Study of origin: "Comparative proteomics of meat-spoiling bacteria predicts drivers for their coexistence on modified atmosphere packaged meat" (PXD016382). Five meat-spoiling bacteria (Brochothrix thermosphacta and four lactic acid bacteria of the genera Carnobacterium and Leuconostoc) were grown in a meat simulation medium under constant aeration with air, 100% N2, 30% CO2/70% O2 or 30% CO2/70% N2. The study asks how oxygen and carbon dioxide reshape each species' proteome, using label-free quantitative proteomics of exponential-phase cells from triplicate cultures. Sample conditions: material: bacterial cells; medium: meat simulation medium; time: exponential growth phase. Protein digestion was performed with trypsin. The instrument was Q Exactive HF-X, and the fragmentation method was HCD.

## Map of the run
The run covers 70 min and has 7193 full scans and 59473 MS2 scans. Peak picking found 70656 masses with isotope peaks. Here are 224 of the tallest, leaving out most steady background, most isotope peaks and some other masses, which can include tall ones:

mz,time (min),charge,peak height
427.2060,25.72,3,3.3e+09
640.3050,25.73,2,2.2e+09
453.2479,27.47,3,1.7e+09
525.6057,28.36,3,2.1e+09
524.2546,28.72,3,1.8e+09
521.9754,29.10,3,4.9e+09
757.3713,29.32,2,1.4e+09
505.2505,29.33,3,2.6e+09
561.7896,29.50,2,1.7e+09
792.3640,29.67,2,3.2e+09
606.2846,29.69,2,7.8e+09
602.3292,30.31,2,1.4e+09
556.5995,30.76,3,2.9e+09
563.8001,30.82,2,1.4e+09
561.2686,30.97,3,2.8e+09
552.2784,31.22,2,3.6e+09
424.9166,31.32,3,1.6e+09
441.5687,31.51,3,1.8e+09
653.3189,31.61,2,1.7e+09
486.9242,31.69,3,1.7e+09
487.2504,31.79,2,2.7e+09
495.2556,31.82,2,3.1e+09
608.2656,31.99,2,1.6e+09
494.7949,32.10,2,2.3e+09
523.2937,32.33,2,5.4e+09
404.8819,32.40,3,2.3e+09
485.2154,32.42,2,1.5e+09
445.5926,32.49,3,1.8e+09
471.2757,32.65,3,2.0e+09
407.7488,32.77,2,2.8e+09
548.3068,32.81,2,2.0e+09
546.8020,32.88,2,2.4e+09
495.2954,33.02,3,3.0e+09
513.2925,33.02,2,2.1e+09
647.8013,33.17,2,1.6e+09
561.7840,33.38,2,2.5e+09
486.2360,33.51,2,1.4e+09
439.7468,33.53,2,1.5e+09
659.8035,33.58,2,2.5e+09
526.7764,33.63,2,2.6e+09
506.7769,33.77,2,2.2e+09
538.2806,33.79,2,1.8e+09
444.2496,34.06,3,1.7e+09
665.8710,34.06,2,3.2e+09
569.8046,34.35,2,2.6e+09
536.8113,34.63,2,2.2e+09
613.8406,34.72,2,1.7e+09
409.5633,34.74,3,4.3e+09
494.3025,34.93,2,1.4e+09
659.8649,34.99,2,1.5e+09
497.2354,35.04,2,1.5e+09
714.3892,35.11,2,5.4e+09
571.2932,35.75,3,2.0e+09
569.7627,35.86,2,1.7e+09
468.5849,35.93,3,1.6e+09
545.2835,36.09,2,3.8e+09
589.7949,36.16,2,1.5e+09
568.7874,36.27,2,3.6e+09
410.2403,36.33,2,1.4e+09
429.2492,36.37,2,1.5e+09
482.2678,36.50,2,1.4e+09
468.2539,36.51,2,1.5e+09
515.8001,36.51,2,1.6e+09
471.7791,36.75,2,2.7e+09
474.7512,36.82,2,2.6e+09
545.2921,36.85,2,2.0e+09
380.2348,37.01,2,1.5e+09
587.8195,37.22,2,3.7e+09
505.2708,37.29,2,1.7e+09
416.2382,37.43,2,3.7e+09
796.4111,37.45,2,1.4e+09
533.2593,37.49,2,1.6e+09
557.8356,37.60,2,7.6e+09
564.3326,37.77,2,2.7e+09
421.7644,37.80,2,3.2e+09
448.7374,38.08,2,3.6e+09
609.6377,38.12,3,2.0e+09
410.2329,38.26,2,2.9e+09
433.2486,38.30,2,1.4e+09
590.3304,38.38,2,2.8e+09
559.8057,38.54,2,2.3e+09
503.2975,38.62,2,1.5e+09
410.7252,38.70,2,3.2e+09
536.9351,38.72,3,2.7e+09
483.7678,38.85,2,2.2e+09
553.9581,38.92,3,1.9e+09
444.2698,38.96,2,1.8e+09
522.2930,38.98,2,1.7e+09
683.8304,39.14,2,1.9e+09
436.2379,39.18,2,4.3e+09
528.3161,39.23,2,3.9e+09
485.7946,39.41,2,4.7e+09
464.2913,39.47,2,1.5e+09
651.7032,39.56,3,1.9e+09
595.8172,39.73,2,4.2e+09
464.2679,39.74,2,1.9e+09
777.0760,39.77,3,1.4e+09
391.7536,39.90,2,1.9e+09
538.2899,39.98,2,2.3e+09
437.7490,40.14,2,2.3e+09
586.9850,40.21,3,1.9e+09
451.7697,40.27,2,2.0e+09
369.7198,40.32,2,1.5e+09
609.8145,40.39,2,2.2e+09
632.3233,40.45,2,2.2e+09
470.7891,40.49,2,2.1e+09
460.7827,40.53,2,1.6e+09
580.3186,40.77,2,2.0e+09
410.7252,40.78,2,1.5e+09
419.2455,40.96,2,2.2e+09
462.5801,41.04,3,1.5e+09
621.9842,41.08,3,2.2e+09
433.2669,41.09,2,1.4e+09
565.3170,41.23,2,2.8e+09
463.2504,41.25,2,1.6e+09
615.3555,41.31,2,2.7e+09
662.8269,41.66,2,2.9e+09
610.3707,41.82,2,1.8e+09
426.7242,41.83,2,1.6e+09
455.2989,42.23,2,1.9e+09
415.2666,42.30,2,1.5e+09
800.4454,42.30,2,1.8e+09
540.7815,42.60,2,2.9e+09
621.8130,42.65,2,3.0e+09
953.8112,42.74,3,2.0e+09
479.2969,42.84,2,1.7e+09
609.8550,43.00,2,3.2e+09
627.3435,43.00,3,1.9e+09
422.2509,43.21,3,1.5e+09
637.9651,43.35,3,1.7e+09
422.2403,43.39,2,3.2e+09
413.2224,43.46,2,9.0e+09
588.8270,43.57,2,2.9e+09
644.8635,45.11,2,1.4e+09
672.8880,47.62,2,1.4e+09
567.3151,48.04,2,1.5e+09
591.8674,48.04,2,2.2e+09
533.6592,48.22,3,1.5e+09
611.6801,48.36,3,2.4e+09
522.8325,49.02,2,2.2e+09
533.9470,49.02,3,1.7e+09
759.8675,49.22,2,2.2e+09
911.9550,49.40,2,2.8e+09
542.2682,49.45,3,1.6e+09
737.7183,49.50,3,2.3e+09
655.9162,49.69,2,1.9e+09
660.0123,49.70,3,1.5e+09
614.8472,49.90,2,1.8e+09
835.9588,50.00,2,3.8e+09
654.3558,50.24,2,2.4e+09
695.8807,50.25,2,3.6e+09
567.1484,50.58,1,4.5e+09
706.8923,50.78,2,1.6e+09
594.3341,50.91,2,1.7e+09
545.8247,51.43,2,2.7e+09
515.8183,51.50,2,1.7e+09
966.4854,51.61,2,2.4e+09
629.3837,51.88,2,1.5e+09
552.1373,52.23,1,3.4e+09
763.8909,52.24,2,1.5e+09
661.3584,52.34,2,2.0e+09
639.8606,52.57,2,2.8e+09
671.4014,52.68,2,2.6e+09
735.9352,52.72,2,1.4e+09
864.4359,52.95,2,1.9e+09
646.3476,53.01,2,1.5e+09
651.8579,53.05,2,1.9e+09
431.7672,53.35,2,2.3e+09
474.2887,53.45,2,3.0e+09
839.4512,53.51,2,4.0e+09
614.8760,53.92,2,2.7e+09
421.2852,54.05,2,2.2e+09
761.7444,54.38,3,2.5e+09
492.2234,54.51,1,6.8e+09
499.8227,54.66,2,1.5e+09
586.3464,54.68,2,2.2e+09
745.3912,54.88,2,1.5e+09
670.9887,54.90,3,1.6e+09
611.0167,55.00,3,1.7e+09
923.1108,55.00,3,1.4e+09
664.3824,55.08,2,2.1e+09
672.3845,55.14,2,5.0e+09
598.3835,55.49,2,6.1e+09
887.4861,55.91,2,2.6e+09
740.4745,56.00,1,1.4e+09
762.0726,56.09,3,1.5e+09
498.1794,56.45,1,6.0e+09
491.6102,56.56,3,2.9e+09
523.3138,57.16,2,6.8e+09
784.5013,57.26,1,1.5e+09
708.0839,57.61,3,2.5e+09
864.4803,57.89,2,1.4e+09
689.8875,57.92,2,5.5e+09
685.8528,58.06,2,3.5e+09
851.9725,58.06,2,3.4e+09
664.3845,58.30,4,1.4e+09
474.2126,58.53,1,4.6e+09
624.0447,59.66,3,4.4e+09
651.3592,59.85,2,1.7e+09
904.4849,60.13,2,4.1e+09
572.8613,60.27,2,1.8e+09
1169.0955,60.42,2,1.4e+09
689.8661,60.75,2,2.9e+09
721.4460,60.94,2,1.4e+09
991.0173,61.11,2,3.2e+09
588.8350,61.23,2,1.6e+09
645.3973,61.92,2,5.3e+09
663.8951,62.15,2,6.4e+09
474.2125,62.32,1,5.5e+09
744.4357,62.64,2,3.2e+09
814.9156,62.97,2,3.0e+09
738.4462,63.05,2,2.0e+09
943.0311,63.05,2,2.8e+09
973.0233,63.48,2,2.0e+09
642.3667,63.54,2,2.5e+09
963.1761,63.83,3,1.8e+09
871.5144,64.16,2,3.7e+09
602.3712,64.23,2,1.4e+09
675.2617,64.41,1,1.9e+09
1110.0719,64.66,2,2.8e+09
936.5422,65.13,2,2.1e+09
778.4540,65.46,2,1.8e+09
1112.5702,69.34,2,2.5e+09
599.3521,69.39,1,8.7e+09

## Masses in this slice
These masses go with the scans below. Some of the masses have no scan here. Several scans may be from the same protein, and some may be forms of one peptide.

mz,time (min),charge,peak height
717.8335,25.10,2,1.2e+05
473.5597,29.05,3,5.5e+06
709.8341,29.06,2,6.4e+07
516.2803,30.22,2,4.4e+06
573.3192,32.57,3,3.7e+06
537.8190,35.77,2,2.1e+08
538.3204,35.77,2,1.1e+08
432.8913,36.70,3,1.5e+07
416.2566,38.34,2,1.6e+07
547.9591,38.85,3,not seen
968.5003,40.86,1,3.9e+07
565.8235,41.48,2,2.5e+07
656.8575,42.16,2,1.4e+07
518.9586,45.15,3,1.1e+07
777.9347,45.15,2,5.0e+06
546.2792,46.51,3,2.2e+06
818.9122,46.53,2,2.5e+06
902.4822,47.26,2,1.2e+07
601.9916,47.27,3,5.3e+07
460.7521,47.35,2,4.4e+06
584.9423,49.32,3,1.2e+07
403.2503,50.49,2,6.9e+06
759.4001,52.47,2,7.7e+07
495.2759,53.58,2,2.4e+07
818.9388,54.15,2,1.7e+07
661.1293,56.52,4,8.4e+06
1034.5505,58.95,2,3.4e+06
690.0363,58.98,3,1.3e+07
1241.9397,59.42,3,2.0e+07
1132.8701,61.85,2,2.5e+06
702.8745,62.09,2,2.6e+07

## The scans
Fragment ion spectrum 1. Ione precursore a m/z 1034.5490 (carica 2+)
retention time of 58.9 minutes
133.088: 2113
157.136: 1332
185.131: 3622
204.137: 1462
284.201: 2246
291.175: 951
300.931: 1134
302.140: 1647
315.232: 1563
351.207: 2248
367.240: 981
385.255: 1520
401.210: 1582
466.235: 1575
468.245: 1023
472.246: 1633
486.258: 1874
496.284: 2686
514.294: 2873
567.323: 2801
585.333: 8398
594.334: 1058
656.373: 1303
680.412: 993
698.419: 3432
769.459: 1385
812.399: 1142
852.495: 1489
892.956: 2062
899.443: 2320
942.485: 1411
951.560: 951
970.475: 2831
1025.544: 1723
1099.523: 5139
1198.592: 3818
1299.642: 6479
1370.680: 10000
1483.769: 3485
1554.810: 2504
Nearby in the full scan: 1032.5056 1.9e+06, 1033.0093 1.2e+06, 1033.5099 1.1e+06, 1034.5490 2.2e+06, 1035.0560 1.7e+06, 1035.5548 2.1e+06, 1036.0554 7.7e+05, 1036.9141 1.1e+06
Candidate: AIVTEAIATVEASSMKDFGK
Probability correct: 0.99
Competing matches: n/a
Source protein: Aspartyl-tRNA amidotransferase (CKN69_09715, A0A2R7ZZX7)
Peak identities: 157.14: a2, 185.13: b2, 204.14: y2, 284.20: b3, 302.14: internal-TEA, 351.21: y3, 367.24: b4-H2O, 385.26: b4, 401.21: internal-VTEA, 466.24: y4, 496.28: b5-H2O, 514.29: b5, 567.32: b6-H2O, 585.33: b6, 594.33: y5, 680.41: b7-H2O, 698.42: b7, 769.46: b8, 852.50: b9-H2O, 892.96: y17^2, 899.44: y8, 942.49: y18^2, 951.56: b10-H2O, 970.48: y9, 1025.54: parent-H2O^2, 1099.52: y10, 1198.59: y11, 1299.64: y12, 1370.68: y13, 1483.77: y14, 1554.81: y15

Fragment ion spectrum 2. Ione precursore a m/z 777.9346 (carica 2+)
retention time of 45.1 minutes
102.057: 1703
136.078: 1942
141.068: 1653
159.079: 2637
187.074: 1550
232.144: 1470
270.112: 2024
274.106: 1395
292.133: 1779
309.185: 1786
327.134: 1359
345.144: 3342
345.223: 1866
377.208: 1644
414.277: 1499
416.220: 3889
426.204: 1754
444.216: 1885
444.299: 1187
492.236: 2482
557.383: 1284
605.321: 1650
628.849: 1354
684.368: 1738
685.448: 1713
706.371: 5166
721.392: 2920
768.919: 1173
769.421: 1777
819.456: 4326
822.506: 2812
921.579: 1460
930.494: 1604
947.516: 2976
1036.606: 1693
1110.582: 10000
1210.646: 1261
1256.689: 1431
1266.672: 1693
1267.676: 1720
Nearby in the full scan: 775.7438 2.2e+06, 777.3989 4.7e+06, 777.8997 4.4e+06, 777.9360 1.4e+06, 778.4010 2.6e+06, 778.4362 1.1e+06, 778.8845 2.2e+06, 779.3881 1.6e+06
Candidate: IGQGYDVHQLVLGR
Probability correct: 0.99
Competing matches: n/a
Source protein: 2-C-methyl-D-erythritol 2,4-cyclodiphosphate synthase (ispF, A0A2R7ZRC9)
Peak identities: 136.08: Imm-Y, 232.14: y2, 444.30: y4, 557.38: y5, 628.85: y11^2, 684.37: y12-NH3^2, 685.45: y6, 721.39: y13^2, 768.92: parent-H2O^2, 769.42: parent-NH3^2, 822.51: y7, 921.58: y8, 1036.61: y9, 1210.65: b11, 1256.69: y11
Likely also present: ASEGVYQITLDTEK [z=2] - 159.08: b2, 345.14: b4, 377.21: y3, 444.22: b5, 492.24: y4, 605.32: y5, 706.37: y6, 819.46: y7, 947.52: y8, 1110.58: y9, 1266.67: y11

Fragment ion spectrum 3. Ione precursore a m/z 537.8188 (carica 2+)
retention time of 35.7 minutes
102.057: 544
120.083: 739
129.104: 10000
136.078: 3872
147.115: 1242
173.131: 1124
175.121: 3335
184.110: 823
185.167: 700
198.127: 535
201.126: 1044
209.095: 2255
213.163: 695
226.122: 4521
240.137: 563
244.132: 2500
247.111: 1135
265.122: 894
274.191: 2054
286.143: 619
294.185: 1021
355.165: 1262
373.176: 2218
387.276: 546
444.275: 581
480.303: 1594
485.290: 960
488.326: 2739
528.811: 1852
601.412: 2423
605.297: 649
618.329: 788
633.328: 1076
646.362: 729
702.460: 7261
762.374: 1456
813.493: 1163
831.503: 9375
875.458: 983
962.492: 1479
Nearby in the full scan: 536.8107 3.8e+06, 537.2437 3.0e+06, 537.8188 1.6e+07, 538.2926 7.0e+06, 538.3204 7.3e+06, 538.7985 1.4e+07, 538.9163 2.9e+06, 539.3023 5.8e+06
Candidate: DKETLTVIR
Probability correct: 0.99
Competing matches: n/a
Source protein: Aspartyl-tRNA amidotransferase (CKN69_09715, A0A2R7ZZX7)
Peak identities: 102.06: Imm-E, 173.13: internal-TV-CO, 175.12: y1, 185.17: internal-VI-CO, 201.13: internal-TV, 213.16: internal-VI, 226.12: b2-H2O, 244.13: b2, 355.17: b3-H2O, 373.18: b3, 387.28: y3, 480.30: y8^2, 488.33: y4, 528.81: parent-H2O^2, 601.41: y5, 702.46: y6, 813.49: y7-H2O, 831.50: y7

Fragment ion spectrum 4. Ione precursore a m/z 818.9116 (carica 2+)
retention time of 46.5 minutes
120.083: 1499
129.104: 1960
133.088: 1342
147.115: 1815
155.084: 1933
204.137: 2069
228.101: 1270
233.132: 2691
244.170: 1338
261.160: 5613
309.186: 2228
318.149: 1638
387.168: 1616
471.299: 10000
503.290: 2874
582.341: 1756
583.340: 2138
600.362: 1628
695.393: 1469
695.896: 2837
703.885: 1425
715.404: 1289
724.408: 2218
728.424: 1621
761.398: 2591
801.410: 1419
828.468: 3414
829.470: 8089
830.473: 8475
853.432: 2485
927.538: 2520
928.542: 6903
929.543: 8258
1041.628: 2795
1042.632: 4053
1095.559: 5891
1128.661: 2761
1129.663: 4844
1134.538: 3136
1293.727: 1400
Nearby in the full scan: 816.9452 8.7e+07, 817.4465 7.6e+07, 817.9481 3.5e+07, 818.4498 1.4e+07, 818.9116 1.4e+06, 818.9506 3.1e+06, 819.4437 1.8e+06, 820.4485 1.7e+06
Candidate: DDRPFEVFQPTASK
Probability correct: 0.90
Competing matches: n/a
Source protein: DUF1033 domain-containing protein (CKN69_12535, A0A2R8A1L2)
Peak identities: 120.08: Imm-F, 129.10: y1-H2O, 147.12: y1, 387.17: b3, 503.29: y5, 703.89: y12^2, 761.40: y13^2, 1134.54: b9

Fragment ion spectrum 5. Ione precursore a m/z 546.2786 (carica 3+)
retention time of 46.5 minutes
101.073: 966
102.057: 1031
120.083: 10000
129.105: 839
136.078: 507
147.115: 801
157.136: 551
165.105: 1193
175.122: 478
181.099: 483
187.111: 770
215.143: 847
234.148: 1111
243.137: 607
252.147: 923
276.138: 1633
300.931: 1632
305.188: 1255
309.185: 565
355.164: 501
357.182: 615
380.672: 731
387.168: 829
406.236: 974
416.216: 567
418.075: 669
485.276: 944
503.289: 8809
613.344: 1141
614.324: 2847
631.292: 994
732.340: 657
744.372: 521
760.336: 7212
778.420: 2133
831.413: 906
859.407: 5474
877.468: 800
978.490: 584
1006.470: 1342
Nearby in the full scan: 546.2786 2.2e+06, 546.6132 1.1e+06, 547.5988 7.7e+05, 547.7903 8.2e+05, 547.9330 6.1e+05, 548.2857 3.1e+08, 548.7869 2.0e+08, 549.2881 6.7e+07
Same neutral mass as scan 4, at another charge and at about the same time. The peaks in common include that scan's b3, y1 and y5.
Candidate: DDRPFEVFQPTASK
Probability correct: 0.99
Competing matches: n/a
Source protein: DUF1033 domain-containing protein (CKN69_12535, A0A2R8A1L2)
Peak identities: 101.07: Imm-Q, 102.06: Imm-E, 120.08: Imm-F, 129.11: y1-H2O, 147.12: y1, 234.15: y2, 252.15: y5^2, 276.14: internal-FQ, 305.19: y3, 357.18: internal-PTAS, 380.67: b6^2, 387.17: b3, 406.24: y4, 485.28: y5-H2O, 503.29: y5, 613.34: y6-H2O, 614.32: y6-NH3, 631.29: b5, 732.34: a6, 760.34: b6, 778.42: y7, 831.41: a7, 859.41: b7, 1006.47: b8

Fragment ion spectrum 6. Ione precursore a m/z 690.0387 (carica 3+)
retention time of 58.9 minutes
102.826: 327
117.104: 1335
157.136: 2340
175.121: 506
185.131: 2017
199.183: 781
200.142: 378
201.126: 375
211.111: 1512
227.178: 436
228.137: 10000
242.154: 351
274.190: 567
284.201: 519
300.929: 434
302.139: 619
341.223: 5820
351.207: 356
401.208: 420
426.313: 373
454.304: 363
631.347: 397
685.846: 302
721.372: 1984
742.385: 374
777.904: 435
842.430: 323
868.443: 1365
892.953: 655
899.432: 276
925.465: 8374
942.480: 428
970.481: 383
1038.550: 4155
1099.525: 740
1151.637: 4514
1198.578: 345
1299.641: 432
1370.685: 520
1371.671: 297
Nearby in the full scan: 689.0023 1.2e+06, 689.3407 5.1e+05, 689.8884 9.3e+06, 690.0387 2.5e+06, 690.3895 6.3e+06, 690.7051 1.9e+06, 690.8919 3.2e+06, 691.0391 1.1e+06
The same neutral mass as scan 1, in a different charge state and at about the same time. Shared peaks include scan 1's y3, y8, y9, y10, y12, y13, y17^2 and y18^2.
Candidate: AIVTEAIATVEASSMKDFGK
Probability correct: 0.99
Competing matches: n/a
Source protein: Aspartyl-tRNA amidotransferase (CKN69_09715, A0A2R7ZZX7)
Peak identities: 157.14: a2, 185.13: b2, 284.20: b3, 302.14: internal-TEA, 351.21: y3, 401.21: internal-VTEA, 685.85: y13^2, 742.39: y14^2, 777.90: y15^2, 842.43: y16^2, 892.95: y17^2, 899.43: y8, 942.48: y18^2, 970.48: y9, 1099.53: y10, 1151.64: b12-H2O, 1299.64: y12, 1370.69: y13
Likely also present: VQLIGFGNFEVR [z=2] - 175.12: y1, 228.14: b2, 274.19: y2, 341.22: b3, 721.37: y6, 868.44: y7, 925.47: y8, 1038.55: y9

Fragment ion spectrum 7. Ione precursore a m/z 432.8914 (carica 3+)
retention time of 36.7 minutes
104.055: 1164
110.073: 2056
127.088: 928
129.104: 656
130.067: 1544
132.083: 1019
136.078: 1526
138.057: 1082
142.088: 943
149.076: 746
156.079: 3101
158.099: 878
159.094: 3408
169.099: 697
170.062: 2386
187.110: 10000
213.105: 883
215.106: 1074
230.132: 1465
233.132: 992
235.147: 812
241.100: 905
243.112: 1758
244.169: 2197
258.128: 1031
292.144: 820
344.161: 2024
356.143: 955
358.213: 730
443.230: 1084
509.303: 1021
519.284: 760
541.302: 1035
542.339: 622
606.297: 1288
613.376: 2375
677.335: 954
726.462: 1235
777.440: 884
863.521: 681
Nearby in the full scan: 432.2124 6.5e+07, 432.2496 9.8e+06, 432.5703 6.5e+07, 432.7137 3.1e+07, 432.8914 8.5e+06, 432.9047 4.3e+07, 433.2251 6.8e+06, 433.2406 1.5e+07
Candidate: MQPYLETMKR
Probability correct: 0.40
Competing matches: another sequence or form [0.60]
Source protein: 2-C-methyl-D-erythritol 2,4-cyclodiphosphate synthase (ispF, A0A2R7ZRC9), if the peptide is right
Peak identities: 104.06: Imm-M, 136.08: Imm-Y, 519.28: y8^2, 777.44: y6

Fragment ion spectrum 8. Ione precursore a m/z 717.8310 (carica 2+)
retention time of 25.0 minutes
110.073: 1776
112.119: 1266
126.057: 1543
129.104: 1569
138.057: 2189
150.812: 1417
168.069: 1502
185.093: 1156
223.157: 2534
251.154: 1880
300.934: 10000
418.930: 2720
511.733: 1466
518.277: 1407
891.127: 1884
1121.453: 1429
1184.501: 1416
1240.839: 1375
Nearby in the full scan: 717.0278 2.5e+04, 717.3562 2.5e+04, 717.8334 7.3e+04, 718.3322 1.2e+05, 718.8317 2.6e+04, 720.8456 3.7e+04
Candidate: HIADDC[Carbamidomethyl]QTVM[Oxidation]TK
Probability correct: 0.60
Competing matches: another sequence or form [0.40]
Source protein: 2-C-methyl-D-erythritol 2,4-cyclodiphosphate synthase (ispF, A0A2R7ZRC9), if the peptide is right
Peak identities: 110.07: Imm-H, 223.16: a2, 251.15: b2, 1184.50: y10

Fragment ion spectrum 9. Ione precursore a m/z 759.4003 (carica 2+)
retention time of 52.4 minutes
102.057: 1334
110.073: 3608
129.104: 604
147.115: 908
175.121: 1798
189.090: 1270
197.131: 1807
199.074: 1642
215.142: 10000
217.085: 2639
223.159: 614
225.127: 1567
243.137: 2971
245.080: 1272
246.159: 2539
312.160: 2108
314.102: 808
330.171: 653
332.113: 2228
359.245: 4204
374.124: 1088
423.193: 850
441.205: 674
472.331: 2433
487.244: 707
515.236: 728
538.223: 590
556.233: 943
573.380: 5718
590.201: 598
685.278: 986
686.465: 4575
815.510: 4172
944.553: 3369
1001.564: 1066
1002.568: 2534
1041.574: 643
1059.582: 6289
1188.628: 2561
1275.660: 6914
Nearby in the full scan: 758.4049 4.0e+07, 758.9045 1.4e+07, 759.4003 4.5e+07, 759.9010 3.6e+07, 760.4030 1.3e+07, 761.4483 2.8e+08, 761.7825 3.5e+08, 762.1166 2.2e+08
Candidate: ELSEDEELTILAR
Probability correct: 0.99
Competing matches: n/a
Source protein: Aspartyl-tRNA amidotransferase (CKN69_09715, A0A2R7ZZX7)
Peak identities: 102.06: a1, 175.12: y1, 189.09: internal-SE-CO, 199.07: internal-SE-H2O, 215.14: a2, 217.09: internal-SE, 225.13: b2-H2O, 243.14: b2, 245.08: internal-ED, 246.16: y2, 312.16: b3-H2O, 314.10: internal-SED-H2O, 330.17: b3, 332.11: internal-SED, 359.25: y3, 374.12: internal-EDE, 441.21: b4-H2O, 472.33: y4, 556.23: b5-H2O, 573.38: y5, 685.28: b6-H2O, 686.47: y6, 815.51: y7, 944.55: y8, 1041.57: y9-H2O, 1059.58: y9, 1188.63: y10, 1275.66: y11

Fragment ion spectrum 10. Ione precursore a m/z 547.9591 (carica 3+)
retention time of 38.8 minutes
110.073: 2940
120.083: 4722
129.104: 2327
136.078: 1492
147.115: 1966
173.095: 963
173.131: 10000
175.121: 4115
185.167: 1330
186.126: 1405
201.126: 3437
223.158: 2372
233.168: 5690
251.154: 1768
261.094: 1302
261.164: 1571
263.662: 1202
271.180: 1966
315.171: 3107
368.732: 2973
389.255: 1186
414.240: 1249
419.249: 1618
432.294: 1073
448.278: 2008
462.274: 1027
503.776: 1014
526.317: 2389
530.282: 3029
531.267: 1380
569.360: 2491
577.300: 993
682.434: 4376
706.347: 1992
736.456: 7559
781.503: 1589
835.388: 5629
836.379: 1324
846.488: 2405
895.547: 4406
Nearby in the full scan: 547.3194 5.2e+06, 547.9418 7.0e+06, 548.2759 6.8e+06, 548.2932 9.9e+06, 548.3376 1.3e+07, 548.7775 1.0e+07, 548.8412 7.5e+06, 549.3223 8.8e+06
Candidate: unidentified

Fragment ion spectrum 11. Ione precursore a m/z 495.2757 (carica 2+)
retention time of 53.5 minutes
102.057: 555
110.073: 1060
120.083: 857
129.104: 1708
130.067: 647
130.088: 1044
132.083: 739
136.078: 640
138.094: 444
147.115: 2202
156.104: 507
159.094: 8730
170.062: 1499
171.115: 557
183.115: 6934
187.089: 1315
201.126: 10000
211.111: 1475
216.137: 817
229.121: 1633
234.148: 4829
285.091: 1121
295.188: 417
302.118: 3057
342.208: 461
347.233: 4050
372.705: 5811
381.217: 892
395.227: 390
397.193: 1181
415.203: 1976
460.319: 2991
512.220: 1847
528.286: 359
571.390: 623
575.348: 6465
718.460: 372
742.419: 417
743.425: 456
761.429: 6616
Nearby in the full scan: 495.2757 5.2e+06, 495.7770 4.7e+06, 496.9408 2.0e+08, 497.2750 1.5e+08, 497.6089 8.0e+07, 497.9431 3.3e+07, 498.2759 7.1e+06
Candidate: EVWDILSK
Probability correct: 0.99
Competing matches: n/a
Source protein: 2-C-methyl-D-erythritol 2,4-cyclodiphosphate synthase (ispF, A0A2R7ZRC9)
Peak identities: 102.06: a1, 129.10: y1-H2O, 130.09: y1-NH3, 147.12: y1, 159.09: Imm-W, 201.13: a2, 211.11: b2-H2O, 216.14: y2-H2O, 229.12: b2, 234.15: y2, 302.12: internal-WD, 342.21: internal-DIL, 347.23: y3, 372.71: y6-NH3^2, 381.22: y6^2, 397.19: b3-H2O, 415.20: b3, 460.32: y4, 512.22: b4-H2O, 528.29: internal-WDIL, 575.35: y5, 743.43: y6-H2O, 761.43: y6

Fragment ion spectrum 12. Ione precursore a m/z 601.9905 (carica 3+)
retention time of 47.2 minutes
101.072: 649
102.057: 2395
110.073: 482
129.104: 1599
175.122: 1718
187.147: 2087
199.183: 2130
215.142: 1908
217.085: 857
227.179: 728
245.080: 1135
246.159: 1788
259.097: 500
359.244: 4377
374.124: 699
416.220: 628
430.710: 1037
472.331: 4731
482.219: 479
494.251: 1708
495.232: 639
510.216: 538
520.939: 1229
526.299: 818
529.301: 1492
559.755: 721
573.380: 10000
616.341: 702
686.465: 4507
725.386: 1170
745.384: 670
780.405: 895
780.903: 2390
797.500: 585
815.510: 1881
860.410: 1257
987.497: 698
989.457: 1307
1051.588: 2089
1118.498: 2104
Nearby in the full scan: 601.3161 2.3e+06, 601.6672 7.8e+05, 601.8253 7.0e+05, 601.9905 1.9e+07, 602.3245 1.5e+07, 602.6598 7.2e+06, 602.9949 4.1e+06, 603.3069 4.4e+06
Against scan 9, the neutral mass is about 286.16 Da heavier. The peaks in common include that scan's y1, y2, y3, y4, y5, y6 and y7. Shifted by that mass: that scan's b2 to 529.30 (b5 here), b3 to 616.34 (b6 here).
Candidate: TGKELSEDEELTILAR
Probability correct: 0.99
Competing matches: n/a
Source protein: Aspartyl-tRNA amidotransferase (CKN69_09715, A0A2R7ZZX7)
Peak identities: 102.06: Imm-E, 175.12: y1, 187.15: internal-LT-CO, 199.18: internal-IL-CO, 215.14: internal-LT, 217.09: internal-SE, 227.18: internal-IL, 245.08: internal-ED, 246.16: y2, 259.10: internal-EE, 359.24: y3, 374.12: internal-EDE, 416.22: b4, 430.71: b8^2, 472.33: y4, 495.23: b9^2, 529.30: b5, 559.76: b10^2, 573.38: y5, 616.34: b6, 686.47: y6, 745.38: b7, 797.50: y7-H2O, 815.51: y7, 860.41: b8, 989.46: b9, 1118.50: b10

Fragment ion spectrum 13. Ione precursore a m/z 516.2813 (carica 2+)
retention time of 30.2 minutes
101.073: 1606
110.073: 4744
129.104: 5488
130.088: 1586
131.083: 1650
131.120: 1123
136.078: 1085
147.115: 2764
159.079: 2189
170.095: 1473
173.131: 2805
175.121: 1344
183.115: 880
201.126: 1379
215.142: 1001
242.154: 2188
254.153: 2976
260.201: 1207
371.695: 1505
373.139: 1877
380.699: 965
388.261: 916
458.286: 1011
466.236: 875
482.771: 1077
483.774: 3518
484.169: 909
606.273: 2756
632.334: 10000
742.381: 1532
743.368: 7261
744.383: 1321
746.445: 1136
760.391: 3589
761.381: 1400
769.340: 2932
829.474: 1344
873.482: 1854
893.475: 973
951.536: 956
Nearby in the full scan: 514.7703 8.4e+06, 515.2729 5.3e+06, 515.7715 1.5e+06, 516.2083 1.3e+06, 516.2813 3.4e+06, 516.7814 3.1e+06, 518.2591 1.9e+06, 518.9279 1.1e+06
Candidate: ASLQN[Deamidated]EQIK
Probability correct: 0.95
Competing matches: n/a
Source protein: Aspartyl-tRNA amidotransferase (CKN69_09715, A0A2R7ZZX7)
Peak identities: 101.07: Imm-Q, 129.10: y1-H2O, 130.09: y1-NH3, 131.08: a2, 147.12: y1, 159.08: b2, 173.13: internal-SL-CO, 183.12: internal-SL-H2O, 201.13: internal-SL, 242.15: internal-LQ, 254.15: b3-H2O, 260.20: y2, 371.70: y6-H2O^2, 373.14: internal-QN[Deamidated]E, 380.70: y6^2, 388.26: y3, 632.33: y5, 742.38: y6-H2O, 743.37: y6-NH3, 760.39: y6, 873.48: y7

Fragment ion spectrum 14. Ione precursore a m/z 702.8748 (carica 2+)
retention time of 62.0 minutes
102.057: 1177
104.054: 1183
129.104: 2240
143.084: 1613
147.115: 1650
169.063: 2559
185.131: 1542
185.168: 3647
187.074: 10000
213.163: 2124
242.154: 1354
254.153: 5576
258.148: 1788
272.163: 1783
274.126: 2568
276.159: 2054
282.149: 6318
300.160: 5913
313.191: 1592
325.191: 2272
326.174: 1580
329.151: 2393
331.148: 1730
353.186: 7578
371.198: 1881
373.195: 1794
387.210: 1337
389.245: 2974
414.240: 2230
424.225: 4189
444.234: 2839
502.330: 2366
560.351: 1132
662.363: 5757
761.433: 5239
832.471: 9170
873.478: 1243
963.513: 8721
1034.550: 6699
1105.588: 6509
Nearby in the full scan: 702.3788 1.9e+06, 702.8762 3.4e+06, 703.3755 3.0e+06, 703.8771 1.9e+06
Candidate: EGIAAMAVC[Carbamidomethyl]LLEK
Probability correct: 0.99
Competing matches: n/a
Source protein: 2-C-methyl-D-erythritol 2,4-cyclodiphosphate synthase (ispF, A0A2R7ZRC9)
Peak identities: 102.06: a1, 104.05: Imm-M, 129.10: y1-H2O, 143.08: internal-AA, 147.12: y1, 169.06: b2-H2O, 185.13: internal-IA, 187.07: b2, 242.15: internal-GIA, 258.15: y2-H2O, 272.16: a3, 274.13: internal-C[Carbamidomethyl]L, 276.16: y2, 282.15: b3-H2O, 300.16: b3, 313.19: internal-GIAA, 331.15: internal-AVC[Carbamidomethyl], 353.19: b4-H2O, 371.20: b4, 373.20: internal-VC[Carbamidomethyl]L, 387.21: internal-C[Carbamidomethyl]LL, 389.25: y3, 424.23: b5-H2O, 444.23: internal-AVC[Carbamidomethyl]L, 502.33: y4, 662.36: y5, 761.43: y6, 832.47: y7, 963.51: y8, 1034.55: y9, 1105.59: y10

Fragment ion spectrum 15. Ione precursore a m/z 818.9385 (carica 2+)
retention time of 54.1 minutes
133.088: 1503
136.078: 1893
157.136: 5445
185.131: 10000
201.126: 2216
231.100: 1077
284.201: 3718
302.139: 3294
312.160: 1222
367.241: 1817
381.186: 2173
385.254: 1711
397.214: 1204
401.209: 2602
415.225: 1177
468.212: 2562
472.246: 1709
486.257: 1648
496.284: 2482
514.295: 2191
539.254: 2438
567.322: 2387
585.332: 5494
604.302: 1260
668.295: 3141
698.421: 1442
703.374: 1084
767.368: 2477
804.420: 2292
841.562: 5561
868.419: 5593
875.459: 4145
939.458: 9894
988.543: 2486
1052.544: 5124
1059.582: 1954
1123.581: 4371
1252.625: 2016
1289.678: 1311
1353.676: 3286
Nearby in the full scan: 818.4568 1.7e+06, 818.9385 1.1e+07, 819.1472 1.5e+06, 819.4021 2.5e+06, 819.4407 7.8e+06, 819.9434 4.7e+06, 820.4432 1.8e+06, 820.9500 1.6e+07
Against scan 1, this peptide measures about 431.22 Da lighter. Recurring here: that scan's b2, b3, b5, b6 and b7. Moved by the same mass: scan 1's y9 to 539.25 (y5 here), y10 to 668.30 (y6 here), y11 to 767.37 (y7 here), y12 to 868.42 (y8 here), y13 to 939.46 (y9 here).
Candidate: AIVTEAIATVEASSM[Oxidation]K
Probability correct: 0.99
Competing matches: n/a
Source protein: Aspartyl-tRNA amidotransferase (CKN69_09715, A0A2R7ZZX7)
Peak identities: 157.14: a2, 185.13: b2, 201.13: internal-VT, 231.10: internal-TE, 284.20: b3, 302.14: internal-TEA, 367.24: b4-H2O, 381.19: y3, 401.21: internal-VTEA, 415.23: internal-TEAI, 496.28: b5-H2O, 514.30: b5, 539.25: y5, 567.32: b6-H2O, 585.33: b6, 604.30: y6-CH4SO, 668.30: y6, 698.42: b7, 703.37: y7-CH4SO, 767.37: y7, 804.42: y8-CH4SO, 868.42: y8, 875.46: y9-CH4SO, 939.46: y9, 988.54: y10-CH4SO, 1052.54: y10, 1059.58: y11-CH4SO, 1123.58: y11, 1252.63: y12, 1289.68: y13-CH4SO, 1353.68: y13

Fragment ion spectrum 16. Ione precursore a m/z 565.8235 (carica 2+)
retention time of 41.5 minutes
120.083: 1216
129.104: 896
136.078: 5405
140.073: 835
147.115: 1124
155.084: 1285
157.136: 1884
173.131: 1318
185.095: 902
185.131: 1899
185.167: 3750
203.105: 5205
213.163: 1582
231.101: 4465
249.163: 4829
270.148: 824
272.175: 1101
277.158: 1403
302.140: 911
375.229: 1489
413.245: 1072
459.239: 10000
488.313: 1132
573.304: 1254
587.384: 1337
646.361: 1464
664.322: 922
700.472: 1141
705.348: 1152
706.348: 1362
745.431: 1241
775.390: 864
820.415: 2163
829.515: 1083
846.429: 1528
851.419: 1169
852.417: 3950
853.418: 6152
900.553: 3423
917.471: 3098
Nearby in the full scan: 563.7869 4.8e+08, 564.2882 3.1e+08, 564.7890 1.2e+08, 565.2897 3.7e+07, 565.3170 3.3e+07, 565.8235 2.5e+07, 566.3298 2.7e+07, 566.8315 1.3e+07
Candidate: TEAEIVIVEK
Probability correct: 0.90
Competing matches: n/a
Source protein: Aspartyl-tRNA amidotransferase (CKN69_09715, A0A2R7ZZX7)
Peak identities: 129.10: y1-H2O, 147.12: y1, 203.11: a2, 231.10: b2, 302.14: b3, 375.23: y3, 413.25: internal-AEIV, 488.31: y4, 587.38: y5, 700.47: y6, 829.52: y7, 900.55: y8

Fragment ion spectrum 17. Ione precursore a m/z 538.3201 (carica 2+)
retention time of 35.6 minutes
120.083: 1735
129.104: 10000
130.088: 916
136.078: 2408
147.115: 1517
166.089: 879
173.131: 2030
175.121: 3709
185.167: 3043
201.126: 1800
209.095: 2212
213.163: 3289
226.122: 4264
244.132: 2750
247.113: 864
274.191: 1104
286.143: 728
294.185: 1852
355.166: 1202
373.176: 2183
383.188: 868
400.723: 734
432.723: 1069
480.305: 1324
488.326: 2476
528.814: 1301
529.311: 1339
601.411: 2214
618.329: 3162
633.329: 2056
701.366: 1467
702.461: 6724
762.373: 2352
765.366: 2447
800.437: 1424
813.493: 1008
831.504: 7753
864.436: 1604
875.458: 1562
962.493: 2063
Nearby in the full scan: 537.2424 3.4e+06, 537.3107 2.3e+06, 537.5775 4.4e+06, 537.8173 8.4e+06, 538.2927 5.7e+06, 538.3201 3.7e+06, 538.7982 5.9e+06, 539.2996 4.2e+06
Candidate: DKETLTVIR at M+1
Probability correct: 0.99
Competing matches: n/a
Source protein: Aspartyl-tRNA amidotransferase (CKN69_09715, A0A2R7ZZX7)
Peak identities: 175.12: y1, 226.12: b2-H2O, 244.13: b2, 355.17: b3-H2O, 373.18: b3, 480.31: y8^2, 488.33: y4, 528.81: parent-H2O^2, 529.31: parent-H2O^2 M+1, 601.41: y5, 702.46: y6, 813.49: y7-H2O, 831.50: y7

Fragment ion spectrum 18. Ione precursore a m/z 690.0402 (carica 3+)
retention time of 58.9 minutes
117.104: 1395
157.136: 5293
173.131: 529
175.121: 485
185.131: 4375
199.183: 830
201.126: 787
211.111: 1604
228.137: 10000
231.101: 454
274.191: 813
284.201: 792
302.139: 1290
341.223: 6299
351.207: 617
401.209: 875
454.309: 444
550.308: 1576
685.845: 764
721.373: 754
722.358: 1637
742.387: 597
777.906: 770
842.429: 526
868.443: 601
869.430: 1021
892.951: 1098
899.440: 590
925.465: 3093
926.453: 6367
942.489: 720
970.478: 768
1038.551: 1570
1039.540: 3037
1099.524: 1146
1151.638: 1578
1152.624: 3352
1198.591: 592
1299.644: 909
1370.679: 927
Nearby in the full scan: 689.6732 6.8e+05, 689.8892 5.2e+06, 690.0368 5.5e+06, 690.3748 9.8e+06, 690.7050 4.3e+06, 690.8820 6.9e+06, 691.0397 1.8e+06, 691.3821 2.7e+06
The same precursor as scan 6 and at about the same time. Recurring here: scan 6's y12, y13, y13^2, y14^2, y15^2, y16^2, y17^2 and y18^2.
Candidate: AIVTEAIATVEASSMKDFGK
Probability correct: 0.90
Competing matches: n/a
Source protein: Aspartyl-tRNA amidotransferase (CKN69_09715, A0A2R7ZZX7)
Peak identities: 157.14: a2, 185.13: b2, 284.20: b3, 302.14: internal-TEA, 351.21: y3, 401.21: internal-VTEA, 685.85: y13^2, 742.39: y14^2, 777.91: y15^2, 842.43: y16^2, 892.95: y17^2, 899.44: y8, 942.49: y18^2, 970.48: y9, 1099.52: y10, 1151.64: b12-H2O, 1198.59: y11, 1299.64: y12, 1370.68: y13
Likely also present: VQLIGFGNFEVR [z=2] - 175.12: y1, 228.14: b2, 274.19: y2, 341.22: b3, 454.31: b4, 550.31: y4, 721.37: y6, 868.44: y7, 925.47: y8, 1038.55: y9

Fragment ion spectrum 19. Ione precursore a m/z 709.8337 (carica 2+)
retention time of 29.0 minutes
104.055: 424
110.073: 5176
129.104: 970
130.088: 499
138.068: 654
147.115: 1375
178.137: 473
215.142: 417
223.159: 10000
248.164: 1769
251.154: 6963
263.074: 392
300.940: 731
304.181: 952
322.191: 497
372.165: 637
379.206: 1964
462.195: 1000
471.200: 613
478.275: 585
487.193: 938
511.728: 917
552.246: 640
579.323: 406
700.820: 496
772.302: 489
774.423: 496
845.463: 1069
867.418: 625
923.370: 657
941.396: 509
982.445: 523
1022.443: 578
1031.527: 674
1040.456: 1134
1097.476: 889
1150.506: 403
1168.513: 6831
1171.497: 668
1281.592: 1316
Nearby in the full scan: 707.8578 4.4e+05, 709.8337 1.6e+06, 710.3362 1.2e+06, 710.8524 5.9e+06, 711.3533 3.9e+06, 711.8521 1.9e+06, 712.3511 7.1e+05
Candidate: HIADDC[Carbamidomethyl]QTVMTK
Probability correct: 0.99
Competing matches: n/a
Source protein: 2-C-methyl-D-erythritol 2,4-cyclodiphosphate synthase (ispF, A0A2R7ZRC9)
Peak identities: 104.06: Imm-M, 110.07: Imm-H, 129.10: y1-H2O, 130.09: y1-NH3, 147.12: y1, 223.16: a2, 248.16: y2, 251.15: b2, 304.18: b3-H2O, 322.19: b3, 379.21: y3, 462.20: b8-H2O^2, 471.20: b8^2, 478.28: y4, 511.73: b9-H2O^2, 552.25: b5, 579.32: y5, 700.82: parent-H2O^2, 867.42: y7, 923.37: b8-H2O, 941.40: b8, 982.45: y8, 1022.44: b9-H2O, 1040.46: b9, 1097.48: y9, 1150.51: y10-H2O, 1168.51: y10, 1171.50: b10, 1281.59: y11

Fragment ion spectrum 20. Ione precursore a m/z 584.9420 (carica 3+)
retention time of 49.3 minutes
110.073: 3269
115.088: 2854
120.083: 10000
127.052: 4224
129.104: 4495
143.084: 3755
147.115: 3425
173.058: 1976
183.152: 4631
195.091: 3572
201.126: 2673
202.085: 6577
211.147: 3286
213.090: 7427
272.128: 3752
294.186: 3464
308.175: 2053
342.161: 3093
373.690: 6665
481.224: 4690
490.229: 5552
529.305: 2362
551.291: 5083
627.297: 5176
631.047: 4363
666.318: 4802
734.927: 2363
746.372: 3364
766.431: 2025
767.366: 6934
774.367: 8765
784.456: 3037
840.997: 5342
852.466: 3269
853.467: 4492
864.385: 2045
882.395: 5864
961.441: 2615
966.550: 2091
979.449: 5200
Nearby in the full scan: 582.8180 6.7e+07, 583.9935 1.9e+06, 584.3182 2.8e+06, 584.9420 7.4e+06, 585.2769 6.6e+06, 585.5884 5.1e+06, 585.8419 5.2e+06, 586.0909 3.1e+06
Candidate: GDIGHFFPDTDEQFK
Probability correct: 0.99
Competing matches: n/a
Source protein: 2-C-methyl-D-erythritol 2,4-cyclodiphosphate synthase (ispF, A0A2R7ZRC9)
Peak identities: 110.07: Imm-H, 120.08: Imm-F, 129.10: y1-H2O, 147.12: y1, 173.06: b2, 195.09: internal-GH, 213.09: internal-PD, 294.19: y2, 308.18: internal-IGH, 342.16: internal-GHF, 481.22: y8-H2O^2, 490.23: y8^2, 551.29: y4, 627.30: b6, 666.32: y5, 746.37: a7, 767.37: y6, 774.37: b7, 864.39: y7-H2O, 882.40: y7, 961.44: y8-H2O, 979.45: y8

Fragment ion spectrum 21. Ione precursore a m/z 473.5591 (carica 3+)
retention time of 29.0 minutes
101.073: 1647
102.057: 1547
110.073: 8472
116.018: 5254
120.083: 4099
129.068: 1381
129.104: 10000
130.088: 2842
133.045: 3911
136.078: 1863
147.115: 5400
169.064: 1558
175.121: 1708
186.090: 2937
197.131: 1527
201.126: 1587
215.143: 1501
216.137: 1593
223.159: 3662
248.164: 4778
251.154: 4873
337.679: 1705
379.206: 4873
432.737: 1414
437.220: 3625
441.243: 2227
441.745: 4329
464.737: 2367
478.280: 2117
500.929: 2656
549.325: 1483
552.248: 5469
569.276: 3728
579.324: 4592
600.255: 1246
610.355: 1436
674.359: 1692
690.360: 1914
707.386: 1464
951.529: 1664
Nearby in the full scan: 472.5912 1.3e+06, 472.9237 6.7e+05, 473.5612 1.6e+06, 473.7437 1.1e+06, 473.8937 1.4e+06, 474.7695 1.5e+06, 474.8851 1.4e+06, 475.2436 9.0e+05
The same neutral mass as scan 19, at another charge and at about the same time. Recurring here: scan 19's b2, b5, y1, y2, y3, y4 and y5.
Candidate: HIADDC[Carbamidomethyl]QTVMTK
Probability correct: 0.99
Competing matches: n/a
Source protein: 2-C-methyl-D-erythritol 2,4-cyclodiphosphate synthase (ispF, A0A2R7ZRC9)
Peak identities: 101.07: Imm-Q, 110.07: Imm-H, 129.10: y1-H2O, 130.09: y1-NH3, 133.05: Imm-C(cam), 147.12: y1, 201.13: internal-TV, 223.16: a2, 248.16: y2, 251.15: b2, 379.21: y3, 437.22: b4, 478.28: y4, 552.25: b5, 579.32: y5, 690.36: y6-NH3, 707.39: y6

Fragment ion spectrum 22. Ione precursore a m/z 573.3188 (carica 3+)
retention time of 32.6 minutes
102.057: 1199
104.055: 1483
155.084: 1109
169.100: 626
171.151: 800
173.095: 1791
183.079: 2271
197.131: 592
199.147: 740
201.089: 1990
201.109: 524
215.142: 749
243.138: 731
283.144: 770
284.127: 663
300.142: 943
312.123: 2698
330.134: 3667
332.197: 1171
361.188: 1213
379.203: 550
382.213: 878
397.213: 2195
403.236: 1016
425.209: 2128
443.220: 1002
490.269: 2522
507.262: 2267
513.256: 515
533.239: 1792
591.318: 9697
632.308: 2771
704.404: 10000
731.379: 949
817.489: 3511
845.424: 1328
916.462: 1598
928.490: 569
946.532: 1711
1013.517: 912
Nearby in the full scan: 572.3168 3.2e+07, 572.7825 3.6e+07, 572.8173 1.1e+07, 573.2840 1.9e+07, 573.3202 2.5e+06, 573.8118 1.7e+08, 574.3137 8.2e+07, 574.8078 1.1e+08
Candidate: QGVLEAKGDNLTSVER at M+2
Probability correct: 0.20
Competing matches: EKEKLEAEITDLTAK [0.10]; another sequence or form [0.70]
Source protein: Relaxase MobL (mobL, A0AAW8RBU9), if the peptide is right
Peak identities (first sequence): 403.24: y3, 490.27: y4, 591.32: y5, 704.40: y6

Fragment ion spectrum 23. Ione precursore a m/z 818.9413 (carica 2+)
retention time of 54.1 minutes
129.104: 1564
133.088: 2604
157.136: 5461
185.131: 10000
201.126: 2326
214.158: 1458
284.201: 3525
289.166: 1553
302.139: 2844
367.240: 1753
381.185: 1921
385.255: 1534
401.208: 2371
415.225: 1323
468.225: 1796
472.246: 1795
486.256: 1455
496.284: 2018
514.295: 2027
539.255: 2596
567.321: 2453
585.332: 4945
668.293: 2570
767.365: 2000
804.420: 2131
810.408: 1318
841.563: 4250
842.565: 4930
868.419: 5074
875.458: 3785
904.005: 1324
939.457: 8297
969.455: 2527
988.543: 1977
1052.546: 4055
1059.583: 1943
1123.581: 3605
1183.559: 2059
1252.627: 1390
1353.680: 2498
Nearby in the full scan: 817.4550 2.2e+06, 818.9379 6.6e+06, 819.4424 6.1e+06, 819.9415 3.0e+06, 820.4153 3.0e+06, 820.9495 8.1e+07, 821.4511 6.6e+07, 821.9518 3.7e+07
Same precursor as scan 15 and at about the same time. The peaks in common include that scan's y6, y7, y8, y9, y10, y11, y12 and y13.
Candidate: AIVTEAIATVEASSM[Oxidation]K
Probability correct: 0.99
Competing matches: n/a
Source protein: Aspartyl-tRNA amidotransferase (CKN69_09715, A0A2R7ZZX7)
Peak identities: 129.10: y1-H2O, 157.14: a2, 185.13: b2, 201.13: internal-VT, 284.20: b3, 302.14: internal-TEA, 367.24: b4-H2O, 381.19: y3, 401.21: internal-VTEA, 415.23: internal-TEAI, 496.28: b5-H2O, 514.30: b5, 539.26: y5, 567.32: b6-H2O, 585.33: b6, 668.29: y6, 767.37: y7, 804.42: y8-CH4SO, 868.42: y8, 875.46: y9-CH4SO, 939.46: y9, 988.54: y10-CH4SO, 1052.55: y10, 1059.58: y11-CH4SO, 1123.58: y11, 1252.63: y12, 1353.68: y13

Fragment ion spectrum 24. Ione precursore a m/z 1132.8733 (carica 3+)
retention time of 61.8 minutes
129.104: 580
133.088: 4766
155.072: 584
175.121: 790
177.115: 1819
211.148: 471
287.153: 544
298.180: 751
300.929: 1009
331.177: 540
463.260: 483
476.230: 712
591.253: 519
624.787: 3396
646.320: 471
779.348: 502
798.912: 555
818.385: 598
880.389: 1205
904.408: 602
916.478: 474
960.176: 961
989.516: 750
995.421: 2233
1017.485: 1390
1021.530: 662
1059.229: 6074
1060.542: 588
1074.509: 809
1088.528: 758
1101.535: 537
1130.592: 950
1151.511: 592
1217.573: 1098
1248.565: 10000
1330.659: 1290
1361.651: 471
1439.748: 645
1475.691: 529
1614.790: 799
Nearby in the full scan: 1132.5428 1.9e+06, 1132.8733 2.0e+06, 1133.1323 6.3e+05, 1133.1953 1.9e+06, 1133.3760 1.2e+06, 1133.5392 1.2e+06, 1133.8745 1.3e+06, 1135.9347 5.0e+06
Candidate: unidentified

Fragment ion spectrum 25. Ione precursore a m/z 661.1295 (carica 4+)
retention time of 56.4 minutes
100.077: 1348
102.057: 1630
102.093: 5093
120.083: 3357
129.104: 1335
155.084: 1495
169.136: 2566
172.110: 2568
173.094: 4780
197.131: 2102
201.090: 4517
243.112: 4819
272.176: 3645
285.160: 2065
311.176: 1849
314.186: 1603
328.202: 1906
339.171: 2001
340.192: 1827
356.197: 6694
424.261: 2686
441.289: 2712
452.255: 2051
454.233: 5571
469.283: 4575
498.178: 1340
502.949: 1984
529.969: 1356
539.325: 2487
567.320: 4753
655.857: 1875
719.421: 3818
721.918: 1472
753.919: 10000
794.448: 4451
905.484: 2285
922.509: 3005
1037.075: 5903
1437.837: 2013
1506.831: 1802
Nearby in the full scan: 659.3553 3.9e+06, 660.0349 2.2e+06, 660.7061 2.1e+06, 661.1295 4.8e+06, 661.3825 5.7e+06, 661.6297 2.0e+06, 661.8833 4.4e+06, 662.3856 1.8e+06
Candidate: not identified

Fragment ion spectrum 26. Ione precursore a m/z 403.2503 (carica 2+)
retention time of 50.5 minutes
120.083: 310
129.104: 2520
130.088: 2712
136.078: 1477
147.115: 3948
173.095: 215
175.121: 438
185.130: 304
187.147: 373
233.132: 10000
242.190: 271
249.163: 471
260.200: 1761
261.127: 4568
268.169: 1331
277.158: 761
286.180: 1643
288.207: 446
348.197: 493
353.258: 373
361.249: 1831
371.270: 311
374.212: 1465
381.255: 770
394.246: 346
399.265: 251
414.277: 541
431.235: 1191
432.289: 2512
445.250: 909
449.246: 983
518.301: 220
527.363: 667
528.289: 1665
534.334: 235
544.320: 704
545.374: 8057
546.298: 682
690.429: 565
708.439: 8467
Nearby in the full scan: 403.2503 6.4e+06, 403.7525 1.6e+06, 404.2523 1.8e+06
Candidate: DFLGLLK
Probability correct: 0.25
Competing matches: YTPALLK [0.15]; another sequence or form [0.60]
Peak identities (first sequence): 120.08: Imm-F, 130.09: y1-NH3, 147.12: y1, 260.20: y2, 348.20: a3, 394.25: parent-H2O^2, 518.30: a5, 528.29: b5-H2O, 546.30: b5

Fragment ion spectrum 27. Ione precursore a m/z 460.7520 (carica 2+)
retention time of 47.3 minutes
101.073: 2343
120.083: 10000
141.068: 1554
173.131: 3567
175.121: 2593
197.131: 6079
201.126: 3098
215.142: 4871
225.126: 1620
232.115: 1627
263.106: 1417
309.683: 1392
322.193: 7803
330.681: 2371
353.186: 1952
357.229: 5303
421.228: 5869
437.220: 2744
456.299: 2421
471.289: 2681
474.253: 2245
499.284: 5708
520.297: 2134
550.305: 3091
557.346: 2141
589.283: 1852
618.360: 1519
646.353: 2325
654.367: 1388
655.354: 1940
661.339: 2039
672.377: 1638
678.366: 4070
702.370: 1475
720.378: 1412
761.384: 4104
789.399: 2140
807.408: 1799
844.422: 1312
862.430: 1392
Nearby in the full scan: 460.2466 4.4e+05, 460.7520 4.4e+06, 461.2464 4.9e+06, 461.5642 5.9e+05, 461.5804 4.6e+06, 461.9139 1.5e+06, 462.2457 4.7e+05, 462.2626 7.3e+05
Candidate: EIQLDFR
Probability correct: 0.99
Competing matches: n/a
Source protein: HTH gntR-type domain-containing protein (CKN69_01710, A0A7Z8D2S1)
Peak identities: 101.07: Imm-Q, 120.08: Imm-F, 175.12: y1, 215.14: a2, 225.13: b2-H2O, 322.19: y2, 330.68: y5-H2O^2, 353.19: b3-H2O, 437.22: y3, 550.31: y4, 661.34: y5-NH3, 678.37: y5
Likely also present: RVGWFDTVVM[Oxidation]R [z=3] - 421.23: y3, 499.28: b4, 520.30: y4, 646.35: b5, 761.38: b6, 862.43: b7

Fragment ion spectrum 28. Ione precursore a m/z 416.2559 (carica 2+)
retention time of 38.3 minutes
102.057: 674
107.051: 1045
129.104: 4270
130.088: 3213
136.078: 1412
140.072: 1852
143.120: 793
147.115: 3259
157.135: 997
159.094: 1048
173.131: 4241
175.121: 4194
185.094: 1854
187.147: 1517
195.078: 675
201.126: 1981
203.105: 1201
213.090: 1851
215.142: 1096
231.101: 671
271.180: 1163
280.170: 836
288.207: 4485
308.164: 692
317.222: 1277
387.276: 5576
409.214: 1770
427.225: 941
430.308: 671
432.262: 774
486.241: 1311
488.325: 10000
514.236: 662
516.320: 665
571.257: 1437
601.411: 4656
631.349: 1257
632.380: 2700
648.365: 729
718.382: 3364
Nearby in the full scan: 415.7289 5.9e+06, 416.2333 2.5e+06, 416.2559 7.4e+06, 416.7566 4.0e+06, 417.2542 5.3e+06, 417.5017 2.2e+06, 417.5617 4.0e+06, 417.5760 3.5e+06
Against scan 3, this peptide measures about 243.13 Da lighter. The peaks in common include scan 3's y1, y3, y4 and y5.
Candidate: ETLTVIR
Probability correct: 0.99
Competing matches: n/a
Source protein: Aspartyl-tRNA amidotransferase (CKN69_09715, A0A2R7ZZX7)
Peak identities: 102.06: a1, 173.13: internal-TV-CO, 175.12: y1, 187.15: internal-TL-CO, 201.13: internal-TV, 203.11: a2, 213.09: b2-H2O, 215.14: internal-TL, 231.10: b2, 271.18: y2-NH3, 288.21: y2, 387.28: y3, 427.23: b4-H2O, 488.33: y4, 601.41: y5

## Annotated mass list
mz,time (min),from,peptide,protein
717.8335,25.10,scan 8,HIADDC[Carbamidomethyl]QTVM[Oxidation]TK (uncertain),"ispF, if the peptide is right"
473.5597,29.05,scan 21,HIADDC[Carbamidomethyl]QTVMTK,ispF
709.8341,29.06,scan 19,HIADDC[Carbamidomethyl]QTVMTK,ispF
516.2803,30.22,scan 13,ASLQN[Deamidated]EQIK,Aspartyl-tRNA amidotransferase (A0A2R7ZZX7)
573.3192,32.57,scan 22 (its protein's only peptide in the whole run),QGVLEAKGDNLTSVER at M+2 (only a guess),"mobL, if the peptide is right (rests on one peptide)"
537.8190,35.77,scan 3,DKETLTVIR,Aspartyl-tRNA amidotransferase (A0A2R7ZZX7)
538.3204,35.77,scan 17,DKETLTVIR at M+1,Aspartyl-tRNA amidotransferase (A0A2R7ZZX7)
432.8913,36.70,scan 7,MQPYLETMKR (only a guess),"ispF, if the peptide is right"
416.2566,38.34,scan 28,ETLTVIR,Aspartyl-tRNA amidotransferase (A0A2R7ZZX7)
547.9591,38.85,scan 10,no label,-
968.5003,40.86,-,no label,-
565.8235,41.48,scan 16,TEAEIVIVEK,Aspartyl-tRNA amidotransferase (A0A2R7ZZX7)
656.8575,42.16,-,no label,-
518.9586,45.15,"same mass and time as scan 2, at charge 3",IGQGYDVHQLVLGR,ispF
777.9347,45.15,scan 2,IGQGYDVHQLVLGR,ispF
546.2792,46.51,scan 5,DDRPFEVFQPTASK,DUF1033 domain-containing protein (A0A2R8A1L2)
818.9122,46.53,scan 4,DDRPFEVFQPTASK,DUF1033 domain-containing protein (A0A2R8A1L2)
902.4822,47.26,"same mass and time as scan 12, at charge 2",TGKELSEDEELTILAR,Aspartyl-tRNA amidotransferase (A0A2R7ZZX7)
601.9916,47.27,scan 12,TGKELSEDEELTILAR,Aspartyl-tRNA amidotransferase (A0A2R7ZZX7)
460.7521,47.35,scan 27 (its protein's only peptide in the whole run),EIQLDFR,HTH gntR-type domain-containing protein (A0A7Z8D2S1) (rests on one peptide)
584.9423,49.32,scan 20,GDIGHFFPDTDEQFK,ispF
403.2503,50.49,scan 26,DFLGLLK (only a guess),-
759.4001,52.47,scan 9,ELSEDEELTILAR,Aspartyl-tRNA amidotransferase (A0A2R7ZZX7)
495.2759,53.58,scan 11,EVWDILSK,ispF
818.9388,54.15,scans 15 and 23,AIVTEAIATVEASSM[Oxidation]K,Aspartyl-tRNA amidotransferase (A0A2R7ZZX7)
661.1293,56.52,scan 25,no label,-
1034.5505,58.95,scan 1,AIVTEAIATVEASSMKDFGK,Aspartyl-tRNA amidotransferase (A0A2R7ZZX7)
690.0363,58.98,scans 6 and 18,AIVTEAIATVEASSMKDFGK,Aspartyl-tRNA amidotransferase (A0A2R7ZZX7)
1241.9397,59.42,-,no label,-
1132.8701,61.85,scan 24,no label,-
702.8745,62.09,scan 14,EGIAAMAVC[Carbamidomethyl]LLEK,ispF

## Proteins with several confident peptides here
- Scans 1, 3, 6, 9, 12, 13, 15, 16, 17, 18, 23 and 28: 8 peptides of Aspartyl-tRNA amidotransferase (CKN69_09715, A0A2R7ZZX7). These scans cover residues 19-27, 31-55, 79-88 and 101-120 of its 147 residues.
- Scans 2, 11, 14, 19, 20 and 21: 5 peptides of 2-C-methyl-D-erythritol 2,4-cyclodiphosphate synthase (ispF, A0A2R7ZRC9). These scans cover residues 4-17, 56-70, 80-87, 116-127 and 145-157 of its 159 residues. Scans 7 and 8 may belong here too.